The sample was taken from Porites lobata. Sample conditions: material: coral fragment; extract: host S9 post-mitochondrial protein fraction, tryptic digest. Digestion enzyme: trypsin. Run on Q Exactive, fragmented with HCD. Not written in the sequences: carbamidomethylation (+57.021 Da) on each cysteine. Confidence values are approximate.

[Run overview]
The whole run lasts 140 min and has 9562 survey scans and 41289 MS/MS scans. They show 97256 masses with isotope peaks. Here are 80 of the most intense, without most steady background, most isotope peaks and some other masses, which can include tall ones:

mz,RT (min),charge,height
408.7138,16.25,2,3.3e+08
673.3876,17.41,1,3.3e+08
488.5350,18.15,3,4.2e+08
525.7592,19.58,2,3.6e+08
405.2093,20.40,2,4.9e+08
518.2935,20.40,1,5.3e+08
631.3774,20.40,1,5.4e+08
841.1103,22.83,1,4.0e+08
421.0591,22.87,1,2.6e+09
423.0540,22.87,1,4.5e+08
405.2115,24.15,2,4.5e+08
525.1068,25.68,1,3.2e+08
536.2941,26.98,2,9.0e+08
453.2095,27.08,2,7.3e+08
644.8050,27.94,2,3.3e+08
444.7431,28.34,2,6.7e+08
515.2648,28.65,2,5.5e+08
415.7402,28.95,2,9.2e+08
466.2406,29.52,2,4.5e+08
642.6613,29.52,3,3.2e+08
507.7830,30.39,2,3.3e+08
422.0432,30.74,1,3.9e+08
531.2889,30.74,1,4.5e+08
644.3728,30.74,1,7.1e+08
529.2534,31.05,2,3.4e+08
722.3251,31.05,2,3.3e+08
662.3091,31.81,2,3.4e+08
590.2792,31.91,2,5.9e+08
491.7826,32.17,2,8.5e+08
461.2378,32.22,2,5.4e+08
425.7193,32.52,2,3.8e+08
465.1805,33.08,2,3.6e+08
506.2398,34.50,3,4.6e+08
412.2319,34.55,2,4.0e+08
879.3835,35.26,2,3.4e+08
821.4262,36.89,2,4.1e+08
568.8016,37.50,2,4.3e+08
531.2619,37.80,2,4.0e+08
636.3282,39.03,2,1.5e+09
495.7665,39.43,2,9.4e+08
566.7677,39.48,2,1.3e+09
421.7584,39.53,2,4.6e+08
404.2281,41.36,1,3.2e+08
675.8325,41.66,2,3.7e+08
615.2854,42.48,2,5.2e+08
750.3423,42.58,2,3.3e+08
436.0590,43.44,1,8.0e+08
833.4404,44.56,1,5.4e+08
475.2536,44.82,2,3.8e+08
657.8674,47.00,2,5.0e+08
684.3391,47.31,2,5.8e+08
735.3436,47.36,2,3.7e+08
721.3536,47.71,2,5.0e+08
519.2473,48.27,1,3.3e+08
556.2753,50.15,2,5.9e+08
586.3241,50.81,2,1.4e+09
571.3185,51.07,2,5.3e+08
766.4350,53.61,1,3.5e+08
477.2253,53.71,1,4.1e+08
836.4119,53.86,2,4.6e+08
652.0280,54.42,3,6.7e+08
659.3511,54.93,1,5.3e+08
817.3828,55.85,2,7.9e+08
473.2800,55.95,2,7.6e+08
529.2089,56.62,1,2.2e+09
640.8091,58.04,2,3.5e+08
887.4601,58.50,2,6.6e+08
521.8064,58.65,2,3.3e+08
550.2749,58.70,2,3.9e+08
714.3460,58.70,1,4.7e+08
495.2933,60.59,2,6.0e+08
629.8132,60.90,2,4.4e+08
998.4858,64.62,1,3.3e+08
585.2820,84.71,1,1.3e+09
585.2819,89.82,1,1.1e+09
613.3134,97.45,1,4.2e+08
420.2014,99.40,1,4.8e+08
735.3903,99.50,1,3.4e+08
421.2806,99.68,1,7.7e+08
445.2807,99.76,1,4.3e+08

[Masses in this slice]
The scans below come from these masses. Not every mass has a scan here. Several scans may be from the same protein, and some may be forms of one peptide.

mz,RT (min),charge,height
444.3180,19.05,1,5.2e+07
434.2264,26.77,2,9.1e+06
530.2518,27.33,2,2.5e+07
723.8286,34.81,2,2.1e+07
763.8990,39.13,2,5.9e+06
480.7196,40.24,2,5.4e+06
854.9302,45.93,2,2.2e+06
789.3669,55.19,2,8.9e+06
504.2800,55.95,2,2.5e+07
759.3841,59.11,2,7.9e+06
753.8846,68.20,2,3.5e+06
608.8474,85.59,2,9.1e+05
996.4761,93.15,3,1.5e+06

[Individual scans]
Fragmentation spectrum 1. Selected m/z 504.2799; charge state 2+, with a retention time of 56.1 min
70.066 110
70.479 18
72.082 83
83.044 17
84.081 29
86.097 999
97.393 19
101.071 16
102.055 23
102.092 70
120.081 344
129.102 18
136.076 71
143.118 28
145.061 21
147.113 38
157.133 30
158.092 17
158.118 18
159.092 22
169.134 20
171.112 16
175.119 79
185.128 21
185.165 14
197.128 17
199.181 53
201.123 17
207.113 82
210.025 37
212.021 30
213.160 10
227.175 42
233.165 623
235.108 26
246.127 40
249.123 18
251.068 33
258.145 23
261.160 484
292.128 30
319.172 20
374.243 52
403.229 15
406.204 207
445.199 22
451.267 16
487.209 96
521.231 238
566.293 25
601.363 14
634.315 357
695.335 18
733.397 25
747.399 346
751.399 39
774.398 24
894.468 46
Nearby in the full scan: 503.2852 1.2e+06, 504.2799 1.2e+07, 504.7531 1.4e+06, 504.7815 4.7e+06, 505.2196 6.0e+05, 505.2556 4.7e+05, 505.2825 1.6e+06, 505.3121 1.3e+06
Likeliest peptide: IFILDSSGR
P(correct): 0.99
Next best: -
Source protein: Thioredoxin domain-containing protein 12 (PLOB_00031105, A0ABN8MZB5)
What each peak is:
175.119  y1
319.172  y3
406.204  y4
521.231  y5
634.315  y6
747.399  y7
894.468  y8
261.160  b2
374.243  b3
158.092  y1-NH3
233.165  a2
145.061  SG internal
199.181  IL-CO internal
227.175  IL internal
86.097  immonium L/I
120.081  immonium F

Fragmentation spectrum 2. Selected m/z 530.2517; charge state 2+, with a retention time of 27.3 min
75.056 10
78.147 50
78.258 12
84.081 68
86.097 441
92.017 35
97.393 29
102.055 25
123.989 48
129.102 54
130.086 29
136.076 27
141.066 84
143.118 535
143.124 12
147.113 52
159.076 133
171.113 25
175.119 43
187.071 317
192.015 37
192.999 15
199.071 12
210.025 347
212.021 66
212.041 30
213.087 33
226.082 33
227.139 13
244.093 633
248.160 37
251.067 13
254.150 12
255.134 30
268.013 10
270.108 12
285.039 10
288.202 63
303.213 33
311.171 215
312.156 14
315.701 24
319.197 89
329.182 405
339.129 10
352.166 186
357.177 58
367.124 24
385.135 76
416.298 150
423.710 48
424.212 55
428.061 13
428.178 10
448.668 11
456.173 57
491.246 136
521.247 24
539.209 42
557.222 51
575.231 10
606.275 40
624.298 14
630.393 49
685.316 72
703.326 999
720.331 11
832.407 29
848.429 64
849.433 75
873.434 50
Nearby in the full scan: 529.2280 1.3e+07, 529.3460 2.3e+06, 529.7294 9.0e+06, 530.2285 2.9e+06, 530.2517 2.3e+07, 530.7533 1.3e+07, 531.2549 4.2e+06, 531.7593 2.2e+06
Likeliest peptide: GEGIPDGDATK
P(correct): 0.99
Next best: -
Source protein: Cytochrome c domain-containing protein (PLOB_00020134, A0ABN8RIQ6)
What each peak is:
147.113  y1
248.160  y2
319.197  y3
491.246  y5
606.275  y6
703.326  y7
352.166  y7++
873.434  y9
187.071  b2
244.093  b3
357.177  b4
129.102  y1-H2O
130.086  y1-NH3
685.316  y7-H2O
226.082  b3-H2O
159.076  a2
329.182  a4
521.247  precursor-H2O++
143.118  GI-CO internal
171.113  GI internal
213.087  PD internal
270.108  PDG internal
385.135  PDGD internal
456.173  PDGDA internal
557.222  PDGDAT internal
84.081  immonium K-NH3
86.097  immonium L/I
102.055  immonium E

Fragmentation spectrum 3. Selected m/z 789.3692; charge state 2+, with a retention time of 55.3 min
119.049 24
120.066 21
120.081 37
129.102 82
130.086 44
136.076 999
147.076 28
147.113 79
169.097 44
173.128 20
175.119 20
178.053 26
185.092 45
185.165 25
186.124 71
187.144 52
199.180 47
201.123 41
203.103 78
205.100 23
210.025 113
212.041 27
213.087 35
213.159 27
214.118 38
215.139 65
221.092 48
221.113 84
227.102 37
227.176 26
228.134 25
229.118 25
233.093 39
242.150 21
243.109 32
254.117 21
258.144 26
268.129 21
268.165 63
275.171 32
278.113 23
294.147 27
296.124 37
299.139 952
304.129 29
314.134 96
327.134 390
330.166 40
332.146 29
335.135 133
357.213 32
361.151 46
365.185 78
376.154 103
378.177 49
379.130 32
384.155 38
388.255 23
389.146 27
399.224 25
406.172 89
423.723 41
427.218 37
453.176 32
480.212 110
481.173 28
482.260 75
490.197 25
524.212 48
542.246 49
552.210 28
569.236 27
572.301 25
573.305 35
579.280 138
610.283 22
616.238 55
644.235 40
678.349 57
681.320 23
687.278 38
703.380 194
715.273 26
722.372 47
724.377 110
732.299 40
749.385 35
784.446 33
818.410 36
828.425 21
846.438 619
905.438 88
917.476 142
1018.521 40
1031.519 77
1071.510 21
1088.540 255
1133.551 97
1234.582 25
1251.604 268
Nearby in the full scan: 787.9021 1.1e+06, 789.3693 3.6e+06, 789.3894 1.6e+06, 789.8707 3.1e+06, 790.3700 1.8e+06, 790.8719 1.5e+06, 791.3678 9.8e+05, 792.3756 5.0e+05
Likeliest peptide: YYYGNAPAVVDSMK
P(correct): 0.99
Next best: -
Source protein: Thioredoxin domain-containing protein 12 (PLOB_00031105, A0ABN8MZB5)
What each peak is:
147.113  y1
365.185  y3
480.212  y4
579.280  y5
678.349  y6
749.385  y7
846.438  y8
423.723  y8++
917.476  y9
1031.519  y10
1088.540  y11
1251.604  y12
327.134  b2
490.197  b3
732.299  b6
129.102  y1-H2O
130.086  y1-NH3
828.425  y8-H2O
1071.510  y11-NH3
1234.582  y12-NH3
644.235  b5-NH3
715.273  b6-NH3
299.139  a2
169.097  AP internal
221.092  YG internal
243.109  GNA internal
268.165  PAV internal
335.135  YGN internal
384.155  YYG internal
406.172  YGNA internal
482.260  PAVVD internal
136.076  immonium Y

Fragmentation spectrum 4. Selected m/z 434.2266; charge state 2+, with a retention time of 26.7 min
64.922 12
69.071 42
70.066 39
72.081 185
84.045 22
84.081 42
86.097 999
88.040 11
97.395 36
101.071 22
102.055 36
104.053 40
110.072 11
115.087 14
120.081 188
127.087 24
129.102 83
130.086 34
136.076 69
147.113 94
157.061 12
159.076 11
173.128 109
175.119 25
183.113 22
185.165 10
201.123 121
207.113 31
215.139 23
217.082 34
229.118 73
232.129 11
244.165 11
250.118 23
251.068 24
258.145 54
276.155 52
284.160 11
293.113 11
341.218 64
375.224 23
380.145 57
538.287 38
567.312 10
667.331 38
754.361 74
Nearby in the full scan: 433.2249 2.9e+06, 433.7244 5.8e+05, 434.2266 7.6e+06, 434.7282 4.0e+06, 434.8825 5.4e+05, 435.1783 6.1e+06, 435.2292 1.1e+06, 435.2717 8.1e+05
Likeliest peptide: ISEYVEK
P(correct): 0.98
Next best: -
Source protein: Glutamate dehydrogenase (PLOB_00042799, A0ABN8N156)
What each peak is:
147.113  y1
276.155  y2
375.224  y3
538.287  y4
667.331  y5
754.361  y6
201.123  b2
129.102  y1-H2O
130.086  y1-NH3
258.145  y2-H2O
183.113  b2-H2O
173.128  a2
217.082  SE internal
229.118  VE internal
293.113  EY internal
380.145  SEY internal
72.081  immonium V
84.045  immonium E-H2O
84.081  immonium K-NH3
86.097  immonium L/I
102.055  immonium E
136.076  immonium Y

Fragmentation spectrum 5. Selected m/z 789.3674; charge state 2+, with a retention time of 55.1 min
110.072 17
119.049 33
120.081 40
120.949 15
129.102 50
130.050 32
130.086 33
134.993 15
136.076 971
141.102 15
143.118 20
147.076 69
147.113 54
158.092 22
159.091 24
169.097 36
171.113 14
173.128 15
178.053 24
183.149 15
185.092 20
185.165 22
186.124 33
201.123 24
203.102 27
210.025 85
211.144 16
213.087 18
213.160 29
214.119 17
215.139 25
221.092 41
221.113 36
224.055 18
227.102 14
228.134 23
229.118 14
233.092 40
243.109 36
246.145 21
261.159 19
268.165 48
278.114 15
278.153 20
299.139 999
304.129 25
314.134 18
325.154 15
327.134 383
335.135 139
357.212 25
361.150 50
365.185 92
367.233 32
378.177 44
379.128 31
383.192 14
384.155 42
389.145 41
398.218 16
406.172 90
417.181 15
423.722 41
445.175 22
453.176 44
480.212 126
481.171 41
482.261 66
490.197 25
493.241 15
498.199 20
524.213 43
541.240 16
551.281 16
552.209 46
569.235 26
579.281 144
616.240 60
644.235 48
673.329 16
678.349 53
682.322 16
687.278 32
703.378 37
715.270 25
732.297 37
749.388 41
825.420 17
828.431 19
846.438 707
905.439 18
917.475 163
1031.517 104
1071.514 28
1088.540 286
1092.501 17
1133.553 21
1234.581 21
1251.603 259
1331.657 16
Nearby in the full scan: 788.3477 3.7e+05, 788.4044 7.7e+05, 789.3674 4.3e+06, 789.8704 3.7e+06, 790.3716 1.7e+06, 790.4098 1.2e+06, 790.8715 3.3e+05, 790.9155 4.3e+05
The same precursor as scan 3 and at about the same time. Recurring here: scan 3's y6, y7, y8, y8++, y9, y10, y11 and y12.
Likeliest peptide: YYYGNAPAVVDSMK
P(correct): 0.99
Next best: -
Source protein: Thioredoxin domain-containing protein 12 (PLOB_00031105, A0ABN8MZB5)
What each peak is:
147.113  y1
278.153  y2
365.185  y3
480.212  y4
579.281  y5
678.349  y6
749.388  y7
846.438  y8
423.722  y8++
917.475  y9
1031.517  y10
1088.540  y11
1251.603  y12
327.134  b2
490.197  b3
732.297  b6
129.102  y1-H2O
130.086  y1-NH3
828.431  y8-H2O
1071.514  y11-NH3
1234.581  y12-NH3
644.235  b5-NH3
715.270  b6-NH3
299.139  a2
141.102  AP-CO internal
143.118  AV-CO internal
169.097  AP internal
171.113  AV internal
221.092  YG internal
243.109  GNA internal
268.165  PAV internal
335.135  YGN internal
367.233  PAVV internal
384.155  YYG internal
406.172  YGNA internal
482.261  PAVVD internal
498.199  YYGN internal
136.076  immonium Y

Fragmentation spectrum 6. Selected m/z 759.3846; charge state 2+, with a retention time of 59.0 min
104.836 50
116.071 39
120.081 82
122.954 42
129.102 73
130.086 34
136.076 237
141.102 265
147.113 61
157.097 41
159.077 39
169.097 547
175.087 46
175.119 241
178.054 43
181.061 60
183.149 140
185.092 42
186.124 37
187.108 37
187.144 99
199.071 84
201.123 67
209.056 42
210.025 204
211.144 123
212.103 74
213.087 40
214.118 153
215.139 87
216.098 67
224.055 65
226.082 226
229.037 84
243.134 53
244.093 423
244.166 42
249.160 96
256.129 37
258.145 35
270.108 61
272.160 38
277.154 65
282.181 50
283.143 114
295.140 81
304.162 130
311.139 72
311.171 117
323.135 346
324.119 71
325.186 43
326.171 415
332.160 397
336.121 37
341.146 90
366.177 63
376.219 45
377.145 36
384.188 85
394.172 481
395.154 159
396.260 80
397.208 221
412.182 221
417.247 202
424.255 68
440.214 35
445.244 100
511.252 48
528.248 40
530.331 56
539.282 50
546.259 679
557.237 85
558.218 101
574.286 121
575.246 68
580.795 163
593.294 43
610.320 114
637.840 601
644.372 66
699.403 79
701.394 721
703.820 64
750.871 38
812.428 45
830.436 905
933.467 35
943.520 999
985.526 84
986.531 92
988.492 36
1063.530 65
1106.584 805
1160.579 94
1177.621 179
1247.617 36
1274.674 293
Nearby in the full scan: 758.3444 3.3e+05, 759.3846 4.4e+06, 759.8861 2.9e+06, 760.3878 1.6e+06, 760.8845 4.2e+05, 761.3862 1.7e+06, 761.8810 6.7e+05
Likeliest peptide: ENPAYLEGNILER
P(correct): 0.99
Next best: -
Source protein: Glutamate dehydrogenase (PLOB_00042799, A0ABN8N156)
What each peak is:
175.119  y1
304.162  y2
417.247  y3
530.331  y4
644.372  y5
701.394  y6
830.436  y7
943.520  y8
1106.584  y9
1177.621  y10
1274.674  y11
637.840  y11++
244.093  b2
341.146  b3
412.182  b4
575.246  b5
812.428  y7-H2O
580.795  y10-NH3++
226.082  b2-H2O
323.135  b3-H2O
324.119  b3-NH3
394.172  b4-H2O
395.154  b4-NH3
557.237  b5-H2O
558.218  b5-NH3
216.098  a2
384.188  a4
750.871  precursor-NH3++
141.102  PA-CO internal
169.097  PA internal
212.103  NP internal
215.139  LE-CO internal
243.134  LE internal
249.160  YL-CO internal
277.154  YL internal
332.160  PAY internal
445.244  PAYL internal
574.286  PAYLE internal
136.076  immonium Y

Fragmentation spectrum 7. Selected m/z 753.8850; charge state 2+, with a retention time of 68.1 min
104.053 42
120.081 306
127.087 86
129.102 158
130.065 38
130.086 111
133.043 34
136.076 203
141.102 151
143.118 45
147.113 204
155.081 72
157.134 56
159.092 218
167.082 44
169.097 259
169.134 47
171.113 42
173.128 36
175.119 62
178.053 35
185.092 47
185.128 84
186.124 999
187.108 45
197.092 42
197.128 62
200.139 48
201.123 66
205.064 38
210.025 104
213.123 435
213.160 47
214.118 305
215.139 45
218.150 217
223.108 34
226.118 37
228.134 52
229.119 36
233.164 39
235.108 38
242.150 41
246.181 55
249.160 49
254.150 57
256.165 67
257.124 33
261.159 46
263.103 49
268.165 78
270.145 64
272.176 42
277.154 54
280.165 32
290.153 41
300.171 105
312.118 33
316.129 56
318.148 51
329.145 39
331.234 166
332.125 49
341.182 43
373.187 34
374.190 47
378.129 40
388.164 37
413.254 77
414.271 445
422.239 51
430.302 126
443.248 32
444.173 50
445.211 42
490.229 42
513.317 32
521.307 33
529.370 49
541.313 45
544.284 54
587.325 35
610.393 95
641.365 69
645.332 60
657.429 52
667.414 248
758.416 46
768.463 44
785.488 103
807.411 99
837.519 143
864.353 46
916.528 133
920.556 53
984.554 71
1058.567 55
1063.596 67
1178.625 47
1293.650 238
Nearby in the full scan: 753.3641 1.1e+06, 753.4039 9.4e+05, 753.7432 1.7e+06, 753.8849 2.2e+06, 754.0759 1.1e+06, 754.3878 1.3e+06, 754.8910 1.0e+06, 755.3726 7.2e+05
Likeliest peptide: NVDDFMQQVVIAK
P(correct): 0.99
Next best: -
Source protein: Glutamate dehydrogenase (PLOB_00042799, A0ABN8N156)
What each peak is:
147.113  y1
218.150  y2
331.234  y3
430.302  y4
529.370  y5
657.429  y6
785.488  y7
916.528  y8
1063.596  y9
1178.625  y10
1293.650  y11
214.118  b2
329.145  b3
444.173  b4
129.102  y1-H2O
130.086  y1-NH3
200.139  y2-H2O
201.123  y2-NH3
768.463  y7-NH3
197.092  b2-NH3
312.118  b3-NH3
186.124  a2
378.129  DDF internal
388.164  MQQ internal
104.053  immonium M
120.081  immonium F

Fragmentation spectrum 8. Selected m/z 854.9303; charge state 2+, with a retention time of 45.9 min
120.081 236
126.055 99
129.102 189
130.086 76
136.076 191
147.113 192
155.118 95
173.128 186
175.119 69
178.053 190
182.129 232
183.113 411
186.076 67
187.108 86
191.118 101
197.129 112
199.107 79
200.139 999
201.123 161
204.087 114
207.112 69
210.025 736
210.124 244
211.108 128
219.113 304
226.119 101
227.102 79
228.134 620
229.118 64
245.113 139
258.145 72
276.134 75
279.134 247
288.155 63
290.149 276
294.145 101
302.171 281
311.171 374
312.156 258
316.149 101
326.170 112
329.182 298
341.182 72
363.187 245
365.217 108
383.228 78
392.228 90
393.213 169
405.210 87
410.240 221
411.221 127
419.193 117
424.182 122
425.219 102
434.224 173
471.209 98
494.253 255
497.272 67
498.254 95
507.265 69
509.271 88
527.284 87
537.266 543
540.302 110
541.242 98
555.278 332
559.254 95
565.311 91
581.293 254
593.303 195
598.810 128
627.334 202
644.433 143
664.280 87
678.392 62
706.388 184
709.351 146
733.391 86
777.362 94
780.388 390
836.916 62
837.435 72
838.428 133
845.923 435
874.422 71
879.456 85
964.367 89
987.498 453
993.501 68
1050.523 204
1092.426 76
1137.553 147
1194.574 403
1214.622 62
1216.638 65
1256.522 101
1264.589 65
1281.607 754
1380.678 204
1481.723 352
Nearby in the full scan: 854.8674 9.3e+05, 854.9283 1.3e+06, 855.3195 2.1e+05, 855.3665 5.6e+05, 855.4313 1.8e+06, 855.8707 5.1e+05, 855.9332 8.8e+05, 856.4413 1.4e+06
Likeliest peptide: QVTVSGSGNVAQFASEK
P(correct): 0.99
Next best: -
Source protein: Glutamate dehydrogenase (PLOB_00042799, A0ABN8N156)
What each peak is:
147.113  y1
363.187  y3
434.224  y4
581.293  y5
709.351  y6
780.388  y7
879.456  y8
993.501  y9
1050.523  y10
1137.553  y11
1194.574  y12
1281.607  y13
1380.678  y14
1481.723  y15
228.134  b2
329.182  b3
129.102  y1-H2O
130.086  y1-NH3
258.145  y2-H2O
1264.589  y13-NH3
210.124  b2-H2O
211.108  b2-NH3
311.171  b3-H2O
312.156  b3-NH3
410.240  b4-H2O
411.221  b4-NH3
497.272  b5-H2O
498.254  b5-NH3
555.278  b6-NH3
200.139  a2
845.923  precursor-H2O++
173.128  VT-CO internal
183.113  VT-H2O internal
187.108  VS internal
191.118  FA-CO internal
201.123  VT internal
219.113  FA internal
276.134  QF internal
288.155  TVS internal
120.081  immonium F

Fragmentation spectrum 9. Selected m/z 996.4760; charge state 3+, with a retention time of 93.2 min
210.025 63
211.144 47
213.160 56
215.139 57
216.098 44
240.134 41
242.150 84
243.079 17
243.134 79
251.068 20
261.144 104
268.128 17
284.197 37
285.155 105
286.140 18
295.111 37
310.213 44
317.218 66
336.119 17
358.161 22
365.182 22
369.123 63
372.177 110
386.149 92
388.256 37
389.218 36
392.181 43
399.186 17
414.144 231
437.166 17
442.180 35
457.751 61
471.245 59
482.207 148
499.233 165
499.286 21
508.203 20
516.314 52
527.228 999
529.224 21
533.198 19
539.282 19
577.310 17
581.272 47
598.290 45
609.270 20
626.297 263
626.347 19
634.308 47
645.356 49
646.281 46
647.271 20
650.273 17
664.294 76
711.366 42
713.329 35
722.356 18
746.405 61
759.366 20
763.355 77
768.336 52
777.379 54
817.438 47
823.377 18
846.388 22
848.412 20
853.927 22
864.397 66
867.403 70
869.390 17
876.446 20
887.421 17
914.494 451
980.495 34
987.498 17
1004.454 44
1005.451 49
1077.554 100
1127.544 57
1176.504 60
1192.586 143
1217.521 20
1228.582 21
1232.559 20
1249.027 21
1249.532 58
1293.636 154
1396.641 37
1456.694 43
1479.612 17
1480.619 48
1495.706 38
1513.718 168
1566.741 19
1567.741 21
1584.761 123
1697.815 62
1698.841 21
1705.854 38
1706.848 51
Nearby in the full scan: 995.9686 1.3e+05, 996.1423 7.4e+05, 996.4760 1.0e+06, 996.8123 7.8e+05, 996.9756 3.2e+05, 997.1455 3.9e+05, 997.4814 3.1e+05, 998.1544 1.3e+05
Likeliest peptide: DIYNKEGNPSYKYYYGNAPAVVDSMK at M+1
P(correct): 0.20
Next best: ETYERITTSVESMVTNSDPTTAASLQR (0.20); other (0.60)
Source protein: Thioredoxin domain-containing protein 12 (PLOB_00031105, A0ABN8MZB5), if the peptide is right
What each peak is, taking the likeliest candidate:
365.182  y3
626.297  y12++
1705.854  y15
392.181  b3
634.308  b5
763.355  b6
1396.641  y13-H2O
1232.559  y22-NH3++
1706.848  y15 iso1

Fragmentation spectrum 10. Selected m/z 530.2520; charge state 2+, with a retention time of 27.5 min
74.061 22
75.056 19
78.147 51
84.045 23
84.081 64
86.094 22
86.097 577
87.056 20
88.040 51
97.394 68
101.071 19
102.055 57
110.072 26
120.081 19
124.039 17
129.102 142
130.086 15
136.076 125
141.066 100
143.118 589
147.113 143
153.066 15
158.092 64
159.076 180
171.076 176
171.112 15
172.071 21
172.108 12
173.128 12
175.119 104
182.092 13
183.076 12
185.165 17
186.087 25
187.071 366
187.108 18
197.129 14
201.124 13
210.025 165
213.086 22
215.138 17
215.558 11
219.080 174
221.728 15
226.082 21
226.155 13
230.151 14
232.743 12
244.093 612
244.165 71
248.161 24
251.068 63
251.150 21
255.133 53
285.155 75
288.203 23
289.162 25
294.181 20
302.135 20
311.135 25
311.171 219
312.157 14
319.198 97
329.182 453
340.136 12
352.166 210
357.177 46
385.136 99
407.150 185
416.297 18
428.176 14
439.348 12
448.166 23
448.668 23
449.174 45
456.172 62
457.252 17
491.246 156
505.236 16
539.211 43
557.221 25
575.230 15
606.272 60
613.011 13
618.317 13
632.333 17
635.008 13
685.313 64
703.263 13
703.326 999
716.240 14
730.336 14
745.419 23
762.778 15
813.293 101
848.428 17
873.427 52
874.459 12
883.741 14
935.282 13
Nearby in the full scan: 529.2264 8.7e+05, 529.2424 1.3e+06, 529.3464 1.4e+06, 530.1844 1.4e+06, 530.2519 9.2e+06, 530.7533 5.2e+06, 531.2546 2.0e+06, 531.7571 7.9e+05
Same precursor as scan 2 and at about the same time. Shared peaks include that scan's y1, y2, y3, y5, y6, y7, y7++ and y9.
Likeliest peptide: GEGIPDGDATK
P(correct): 0.99
Next best: -
Source protein: Cytochrome c domain-containing protein (PLOB_00020134, A0ABN8RIQ6)
What each peak is:
147.113  y1
248.161  y2
319.198  y3
491.246  y5
606.272  y6
703.326  y7
352.166  y7++
873.427  y9
187.071  b2
244.093  b3
357.177  b4
129.102  y1-H2O
130.086  y1-NH3
230.151  y2-H2O
685.313  y7-H2O
226.082  b3-H2O
159.076  a2
329.182  a4
143.118  GI-CO internal
171.112  GI internal
213.086  PD internal
385.136  PDGD internal
456.172  PDGDA internal
557.221  PDGDAT internal
74.061  immonium T
84.045  immonium E-H2O
84.081  immonium K-NH3
86.097  immonium L/I
88.040  immonium D
102.055  immonium E

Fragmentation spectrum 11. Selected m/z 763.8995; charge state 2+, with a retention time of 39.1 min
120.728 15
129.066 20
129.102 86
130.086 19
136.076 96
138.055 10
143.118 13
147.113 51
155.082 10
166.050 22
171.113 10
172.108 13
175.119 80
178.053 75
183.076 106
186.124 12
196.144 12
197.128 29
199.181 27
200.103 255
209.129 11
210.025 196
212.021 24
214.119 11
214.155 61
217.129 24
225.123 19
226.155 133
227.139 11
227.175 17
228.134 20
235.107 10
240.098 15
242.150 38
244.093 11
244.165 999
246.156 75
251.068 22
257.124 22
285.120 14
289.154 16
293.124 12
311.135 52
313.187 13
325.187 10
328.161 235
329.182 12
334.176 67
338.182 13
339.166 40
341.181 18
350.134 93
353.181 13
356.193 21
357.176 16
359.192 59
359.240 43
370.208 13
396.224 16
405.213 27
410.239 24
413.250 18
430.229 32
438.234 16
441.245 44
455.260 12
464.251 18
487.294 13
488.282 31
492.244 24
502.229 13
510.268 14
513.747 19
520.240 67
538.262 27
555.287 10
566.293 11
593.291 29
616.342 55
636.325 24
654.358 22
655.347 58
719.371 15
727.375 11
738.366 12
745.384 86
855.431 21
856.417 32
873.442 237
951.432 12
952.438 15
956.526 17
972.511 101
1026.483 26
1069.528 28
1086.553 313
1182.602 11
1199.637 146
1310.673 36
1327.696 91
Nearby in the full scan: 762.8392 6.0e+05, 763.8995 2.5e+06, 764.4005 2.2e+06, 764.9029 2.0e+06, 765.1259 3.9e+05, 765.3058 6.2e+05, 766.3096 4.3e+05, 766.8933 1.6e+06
Likeliest peptide: AQQINVQEQEIAR
P(correct): 0.99
Next best: -
Source protein: Band 7 domain-containing protein (PLOB_00020107, A0ABN8RHL3)
What each peak is:
175.119  y1
246.156  y2
359.240  y3
488.282  y4
616.342  y5
745.384  y6
873.442  y7
972.511  y8
1086.553  y9
1199.637  y10
1327.696  y11
200.103  b2
328.161  b3
441.245  b4
555.287  b5
654.358  b6
727.375  y6-H2O
855.431  y7-H2O
856.417  y7-NH3
1069.528  y9-NH3
1182.602  y10-NH3
1310.673  y11-NH3
655.347  y11-H2O++
719.371  y12-H2O++
183.076  b2-NH3
311.135  b3-NH3
538.262  b5-NH3
172.108  a2
413.250  a4
186.124  NV-CO internal
214.119  NV internal
214.155  QI-CO internal
228.134  IN internal
242.150  QI internal
257.124  QQ internal
339.166  VQE-H2O internal
356.193  QIN internal
357.176  VQE internal
370.208  QQI internal
455.260  QINV internal

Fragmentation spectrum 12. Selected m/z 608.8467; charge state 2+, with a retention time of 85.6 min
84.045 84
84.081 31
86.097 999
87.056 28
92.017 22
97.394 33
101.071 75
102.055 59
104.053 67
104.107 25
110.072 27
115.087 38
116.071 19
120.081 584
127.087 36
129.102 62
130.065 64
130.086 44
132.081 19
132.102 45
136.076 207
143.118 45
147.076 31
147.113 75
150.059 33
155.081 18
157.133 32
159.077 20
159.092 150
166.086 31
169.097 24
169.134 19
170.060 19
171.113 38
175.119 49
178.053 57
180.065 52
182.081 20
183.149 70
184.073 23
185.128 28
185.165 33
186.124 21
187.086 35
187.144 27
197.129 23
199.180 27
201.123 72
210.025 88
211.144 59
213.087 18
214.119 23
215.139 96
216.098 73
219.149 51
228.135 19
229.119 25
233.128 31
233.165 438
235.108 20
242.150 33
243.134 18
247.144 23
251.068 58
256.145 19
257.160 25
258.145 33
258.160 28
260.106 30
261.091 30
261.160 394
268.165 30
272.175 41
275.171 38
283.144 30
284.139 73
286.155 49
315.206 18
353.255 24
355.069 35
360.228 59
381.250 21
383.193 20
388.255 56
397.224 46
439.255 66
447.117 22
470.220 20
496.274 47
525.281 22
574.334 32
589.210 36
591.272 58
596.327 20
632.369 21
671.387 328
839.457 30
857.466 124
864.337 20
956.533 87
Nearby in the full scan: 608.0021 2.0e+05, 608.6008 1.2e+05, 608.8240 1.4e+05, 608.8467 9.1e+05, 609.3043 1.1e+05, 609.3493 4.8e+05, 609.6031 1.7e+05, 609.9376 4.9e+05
Likeliest peptide: IFVWPWIQK
P(correct): 0.99
Next best: -
Source protein: Band 7 domain-containing protein (PLOB_00020107, A0ABN8RHL3)
What each peak is:
147.113  y1
275.171  y2
388.255  y3
574.334  y4
671.387  y5
857.466  y6
956.533  y7
261.160  b2
360.228  b3
129.102  y1-H2O
130.086  y1-NH3
257.160  y2-H2O
258.145  y2-NH3
233.165  a2
219.149  FV-CO internal
242.150  IQ internal
247.144  FV internal
256.145  WP-CO internal
258.160  VW-CO internal
284.139  WP internal
286.155  VW internal
397.224  PWI internal
470.220  WPW internal
525.281  PWIQ internal
84.045  immonium Q-NH3
84.081  immonium K-NH3
86.097  immonium L/I
101.071  immonium Q
120.081  immonium F
159.092  immonium W

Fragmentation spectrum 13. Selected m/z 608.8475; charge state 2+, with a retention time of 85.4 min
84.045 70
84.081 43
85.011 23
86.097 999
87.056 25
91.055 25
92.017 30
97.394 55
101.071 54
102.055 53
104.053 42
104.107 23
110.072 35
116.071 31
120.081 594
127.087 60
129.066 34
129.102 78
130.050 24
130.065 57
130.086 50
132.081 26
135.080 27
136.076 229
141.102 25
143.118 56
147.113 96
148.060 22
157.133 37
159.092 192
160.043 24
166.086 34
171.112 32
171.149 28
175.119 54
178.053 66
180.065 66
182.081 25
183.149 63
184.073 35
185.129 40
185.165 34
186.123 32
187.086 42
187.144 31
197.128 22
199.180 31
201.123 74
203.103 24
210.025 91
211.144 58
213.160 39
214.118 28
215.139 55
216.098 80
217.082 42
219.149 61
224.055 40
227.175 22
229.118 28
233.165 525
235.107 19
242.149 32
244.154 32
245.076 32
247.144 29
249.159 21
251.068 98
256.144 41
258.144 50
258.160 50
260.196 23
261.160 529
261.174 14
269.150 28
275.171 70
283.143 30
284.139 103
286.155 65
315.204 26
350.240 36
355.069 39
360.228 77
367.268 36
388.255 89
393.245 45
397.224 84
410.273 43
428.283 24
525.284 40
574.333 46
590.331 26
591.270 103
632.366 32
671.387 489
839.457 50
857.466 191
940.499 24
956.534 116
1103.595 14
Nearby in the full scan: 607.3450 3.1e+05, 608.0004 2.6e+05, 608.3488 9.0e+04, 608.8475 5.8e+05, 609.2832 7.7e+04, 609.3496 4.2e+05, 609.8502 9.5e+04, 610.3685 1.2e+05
The same precursor as scan 12 and at about the same time. Shared peaks include that scan's b3, y1, y2, y3, y4, y5, y6 and y7.
Likeliest peptide: IFVWPWIQK
P(correct): 0.99
Next best: -
Source protein: Band 7 domain-containing protein (PLOB_00020107, A0ABN8RHL3)
What each peak is:
147.113  y1
275.171  y2
388.255  y3
574.333  y4
671.387  y5
857.466  y6
956.534  y7
1103.595  y8
261.160  b2
360.228  b3
129.102  y1-H2O
130.086  y1-NH3
258.144  y2-NH3
233.165  a2
219.149  FV-CO internal
242.149  IQ internal
247.144  FV internal
256.144  WP-CO internal
258.160  VW-CO internal
284.139  WP internal
286.155  VW internal
397.224  PWI internal
525.284  PWIQ internal
84.045  immonium Q-NH3
84.081  immonium K-NH3
86.097  immonium L/I
101.071  immonium Q
120.081  immonium F
159.092  immonium W

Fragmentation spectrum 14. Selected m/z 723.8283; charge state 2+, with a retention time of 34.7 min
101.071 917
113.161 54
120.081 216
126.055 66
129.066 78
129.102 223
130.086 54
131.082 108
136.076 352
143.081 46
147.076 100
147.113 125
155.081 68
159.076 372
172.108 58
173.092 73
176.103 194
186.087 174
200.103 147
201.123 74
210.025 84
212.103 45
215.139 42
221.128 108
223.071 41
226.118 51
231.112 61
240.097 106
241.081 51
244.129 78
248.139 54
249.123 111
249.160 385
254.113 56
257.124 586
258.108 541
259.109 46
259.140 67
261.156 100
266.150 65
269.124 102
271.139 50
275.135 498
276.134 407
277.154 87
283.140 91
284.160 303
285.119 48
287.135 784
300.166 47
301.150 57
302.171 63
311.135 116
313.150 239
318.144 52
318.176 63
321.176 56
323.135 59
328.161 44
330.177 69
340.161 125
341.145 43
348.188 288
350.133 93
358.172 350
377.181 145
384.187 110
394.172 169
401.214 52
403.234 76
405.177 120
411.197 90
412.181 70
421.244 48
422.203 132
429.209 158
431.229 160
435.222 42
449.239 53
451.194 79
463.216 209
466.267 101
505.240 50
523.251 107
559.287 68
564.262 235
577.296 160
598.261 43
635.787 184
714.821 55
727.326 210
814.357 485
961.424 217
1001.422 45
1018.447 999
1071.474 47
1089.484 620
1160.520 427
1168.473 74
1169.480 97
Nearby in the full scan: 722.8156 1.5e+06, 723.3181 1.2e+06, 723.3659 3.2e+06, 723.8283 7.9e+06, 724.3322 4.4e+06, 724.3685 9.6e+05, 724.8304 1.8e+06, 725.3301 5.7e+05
Likeliest peptide: TGQAAGFSYTDSNK
P(correct): 0.99
Next best: -
Source protein: Cytochrome c domain-containing protein (PLOB_00020134, A0ABN8RIQ6)
What each peak is:
147.113  y1
261.156  y2
348.188  y3
463.216  y4
564.262  y5
727.326  y6
814.357  y7
961.424  y8
1018.447  y9
1089.484  y10
1160.520  y11
159.076  b2
287.135  b3
358.172  b4
429.209  b5
129.102  y1-H2O
130.086  y1-NH3
244.129  y2-NH3
330.177  y3-H2O
1001.422  y9-NH3
1071.474  y10-H2O
635.787  y12-H2O++
269.124  b3-H2O
340.161  b4-H2O
341.145  b4-NH3
411.197  b5-H2O
412.181  b5-NH3
1169.480  b12-NH3
131.082  a2
259.140  a3
401.214  a5
714.821  precursor-H2O++
129.066  AG internal
143.081  AA internal
172.108  QA-CO internal
186.087  GQ internal
200.103  QA internal
257.124  GQA internal
271.139  QAA internal
276.134  AGF internal
328.161  GQAA internal
101.071  immonium Q
120.081  immonium F
136.076  immonium Y

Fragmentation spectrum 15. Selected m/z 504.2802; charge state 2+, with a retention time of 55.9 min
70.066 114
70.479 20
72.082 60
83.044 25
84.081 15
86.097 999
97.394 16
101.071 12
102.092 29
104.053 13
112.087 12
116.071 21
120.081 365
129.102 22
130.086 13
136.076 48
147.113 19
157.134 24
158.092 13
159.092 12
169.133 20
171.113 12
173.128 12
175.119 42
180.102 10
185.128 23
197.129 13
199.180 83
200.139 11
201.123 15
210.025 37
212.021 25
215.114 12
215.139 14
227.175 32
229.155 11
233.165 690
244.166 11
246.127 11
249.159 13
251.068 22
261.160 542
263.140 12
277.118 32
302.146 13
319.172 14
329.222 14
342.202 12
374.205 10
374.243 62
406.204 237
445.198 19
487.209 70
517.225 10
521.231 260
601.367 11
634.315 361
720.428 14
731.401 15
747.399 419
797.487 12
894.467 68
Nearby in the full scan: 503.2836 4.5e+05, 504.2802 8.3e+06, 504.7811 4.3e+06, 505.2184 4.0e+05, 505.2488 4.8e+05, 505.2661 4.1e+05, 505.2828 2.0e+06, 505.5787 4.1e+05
The same precursor as scan 1 and at about the same time. Recurring here: scan 1's b3, y1, y3, y4, y5, y6, y7 and y8.
Likeliest peptide: IFILDSSGR
P(correct): 0.99
Next best: -
Source protein: Thioredoxin domain-containing protein 12 (PLOB_00031105, A0ABN8MZB5)
What each peak is:
175.119  y1
319.172  y3
406.204  y4
521.231  y5
634.315  y6
747.399  y7
374.205  y7++
894.467  y8
261.160  b2
374.243  b3
158.092  y1-NH3
215.114  y2-NH3
302.146  y3-NH3
233.165  a2
199.180  IL-CO internal
227.175  IL internal
342.202  ILD internal
86.097  immonium L/I
112.087  immonium R-NH3
120.081  immonium F

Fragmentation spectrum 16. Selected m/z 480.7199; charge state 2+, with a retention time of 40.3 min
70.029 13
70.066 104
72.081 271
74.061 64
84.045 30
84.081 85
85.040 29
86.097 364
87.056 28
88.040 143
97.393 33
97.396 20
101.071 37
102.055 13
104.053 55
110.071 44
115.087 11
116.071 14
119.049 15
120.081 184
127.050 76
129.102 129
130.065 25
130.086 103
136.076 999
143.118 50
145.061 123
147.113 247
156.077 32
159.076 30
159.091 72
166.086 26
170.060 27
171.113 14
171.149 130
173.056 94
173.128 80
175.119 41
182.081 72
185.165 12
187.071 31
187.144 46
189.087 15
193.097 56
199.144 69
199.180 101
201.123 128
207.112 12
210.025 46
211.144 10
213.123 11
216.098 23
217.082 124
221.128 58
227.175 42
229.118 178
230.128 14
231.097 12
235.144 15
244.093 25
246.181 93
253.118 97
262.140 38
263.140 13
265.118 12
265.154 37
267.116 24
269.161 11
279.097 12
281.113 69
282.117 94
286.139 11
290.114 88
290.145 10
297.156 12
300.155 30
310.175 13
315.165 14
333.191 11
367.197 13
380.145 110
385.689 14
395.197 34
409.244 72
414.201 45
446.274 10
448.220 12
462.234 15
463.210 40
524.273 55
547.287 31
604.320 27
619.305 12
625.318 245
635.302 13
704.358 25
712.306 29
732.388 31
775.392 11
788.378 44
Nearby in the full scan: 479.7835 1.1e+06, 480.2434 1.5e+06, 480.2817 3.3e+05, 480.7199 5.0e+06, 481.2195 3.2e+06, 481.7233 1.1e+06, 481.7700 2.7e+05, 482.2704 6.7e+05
Likeliest peptide: DGYTDYVK
P(correct): 0.99
Next best: -
Source protein: Glutamate dehydrogenase (PLOB_00042799, A0ABN8N156)
What each peak is:
147.113  y1
246.181  y2
409.244  y3
524.273  y4
625.318  y5
788.378  y6
173.056  b2
129.102  y1-H2O
130.086  y1-NH3
385.689  y6-H2O++
414.201  y7-H2O++
88.040  a1
145.061  a2
380.145  YTD internal
72.081  immonium V
74.061  immonium T
84.081  immonium K-NH3
136.076  immonium Y

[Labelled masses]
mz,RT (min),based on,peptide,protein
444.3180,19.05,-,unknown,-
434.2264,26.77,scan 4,ISEYVEK,Glutamate dehydrogenase (A0ABN8N156)
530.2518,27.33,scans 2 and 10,GEGIPDGDATK,Cytochrome c domain-containing protein (A0ABN8RIQ6)
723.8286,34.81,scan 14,TGQAAGFSYTDSNK,Cytochrome c domain-containing protein (A0ABN8RIQ6)
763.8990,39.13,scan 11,AQQINVQEQEIAR,Band 7 domain-containing protein (A0ABN8RHL3)
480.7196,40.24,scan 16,DGYTDYVK,Glutamate dehydrogenase (A0ABN8N156)
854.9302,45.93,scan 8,QVTVSGSGNVAQFASEK,Glutamate dehydrogenase (A0ABN8N156)
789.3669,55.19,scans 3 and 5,YYYGNAPAVVDSMK,Thioredoxin domain-containing protein 12 (A0ABN8MZB5)
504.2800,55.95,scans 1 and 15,IFILDSSGR,Thioredoxin domain-containing protein 12 (A0ABN8MZB5)
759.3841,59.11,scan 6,ENPAYLEGNILER,Glutamate dehydrogenase (A0ABN8N156)
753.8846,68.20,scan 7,NVDDFMQQVVIAK,Glutamate dehydrogenase (A0ABN8N156)
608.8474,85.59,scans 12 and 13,IFVWPWIQK,Band 7 domain-containing protein (A0ABN8RHL3)
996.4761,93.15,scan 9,DIYNKEGNPSYKYYYGNAPAVVDSMK at M+1 (only a guess),"Thioredoxin domain-containing protein 12 (A0ABN8MZB5), if the peptide is right"

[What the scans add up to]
- Scans 1, 3, 5 and 15: 2 peptides of Thioredoxin domain-containing protein 12 (PLOB_00031105, A0ABN8MZB5). These scans cover residues 582-590 and 606-619 of its 635 residues. Scan 9 may belong here too.
- Scans 2, 10 and 14: 2 peptides of Cytochrome c domain-containing protein (PLOB_00020134, A0ABN8RIQ6). These scans cover residues 2-12 and 47-60 of its 110 residues.
- Scans 4, 6, 7, 8 and 16: 5 peptides of Glutamate dehydrogenase (PLOB_00042799, A0ABN8N156). These scans cover residues 58-70, 94-106, 287-303, 346-352 and 475-482 of its 502 residues.
- Scans 11, 12 and 13: 2 peptides of Band 7 domain-containing protein (PLOB_00020107, A0ABN8RHL3). These scans cover residues 62-70 and 295-307 of its 461 residues.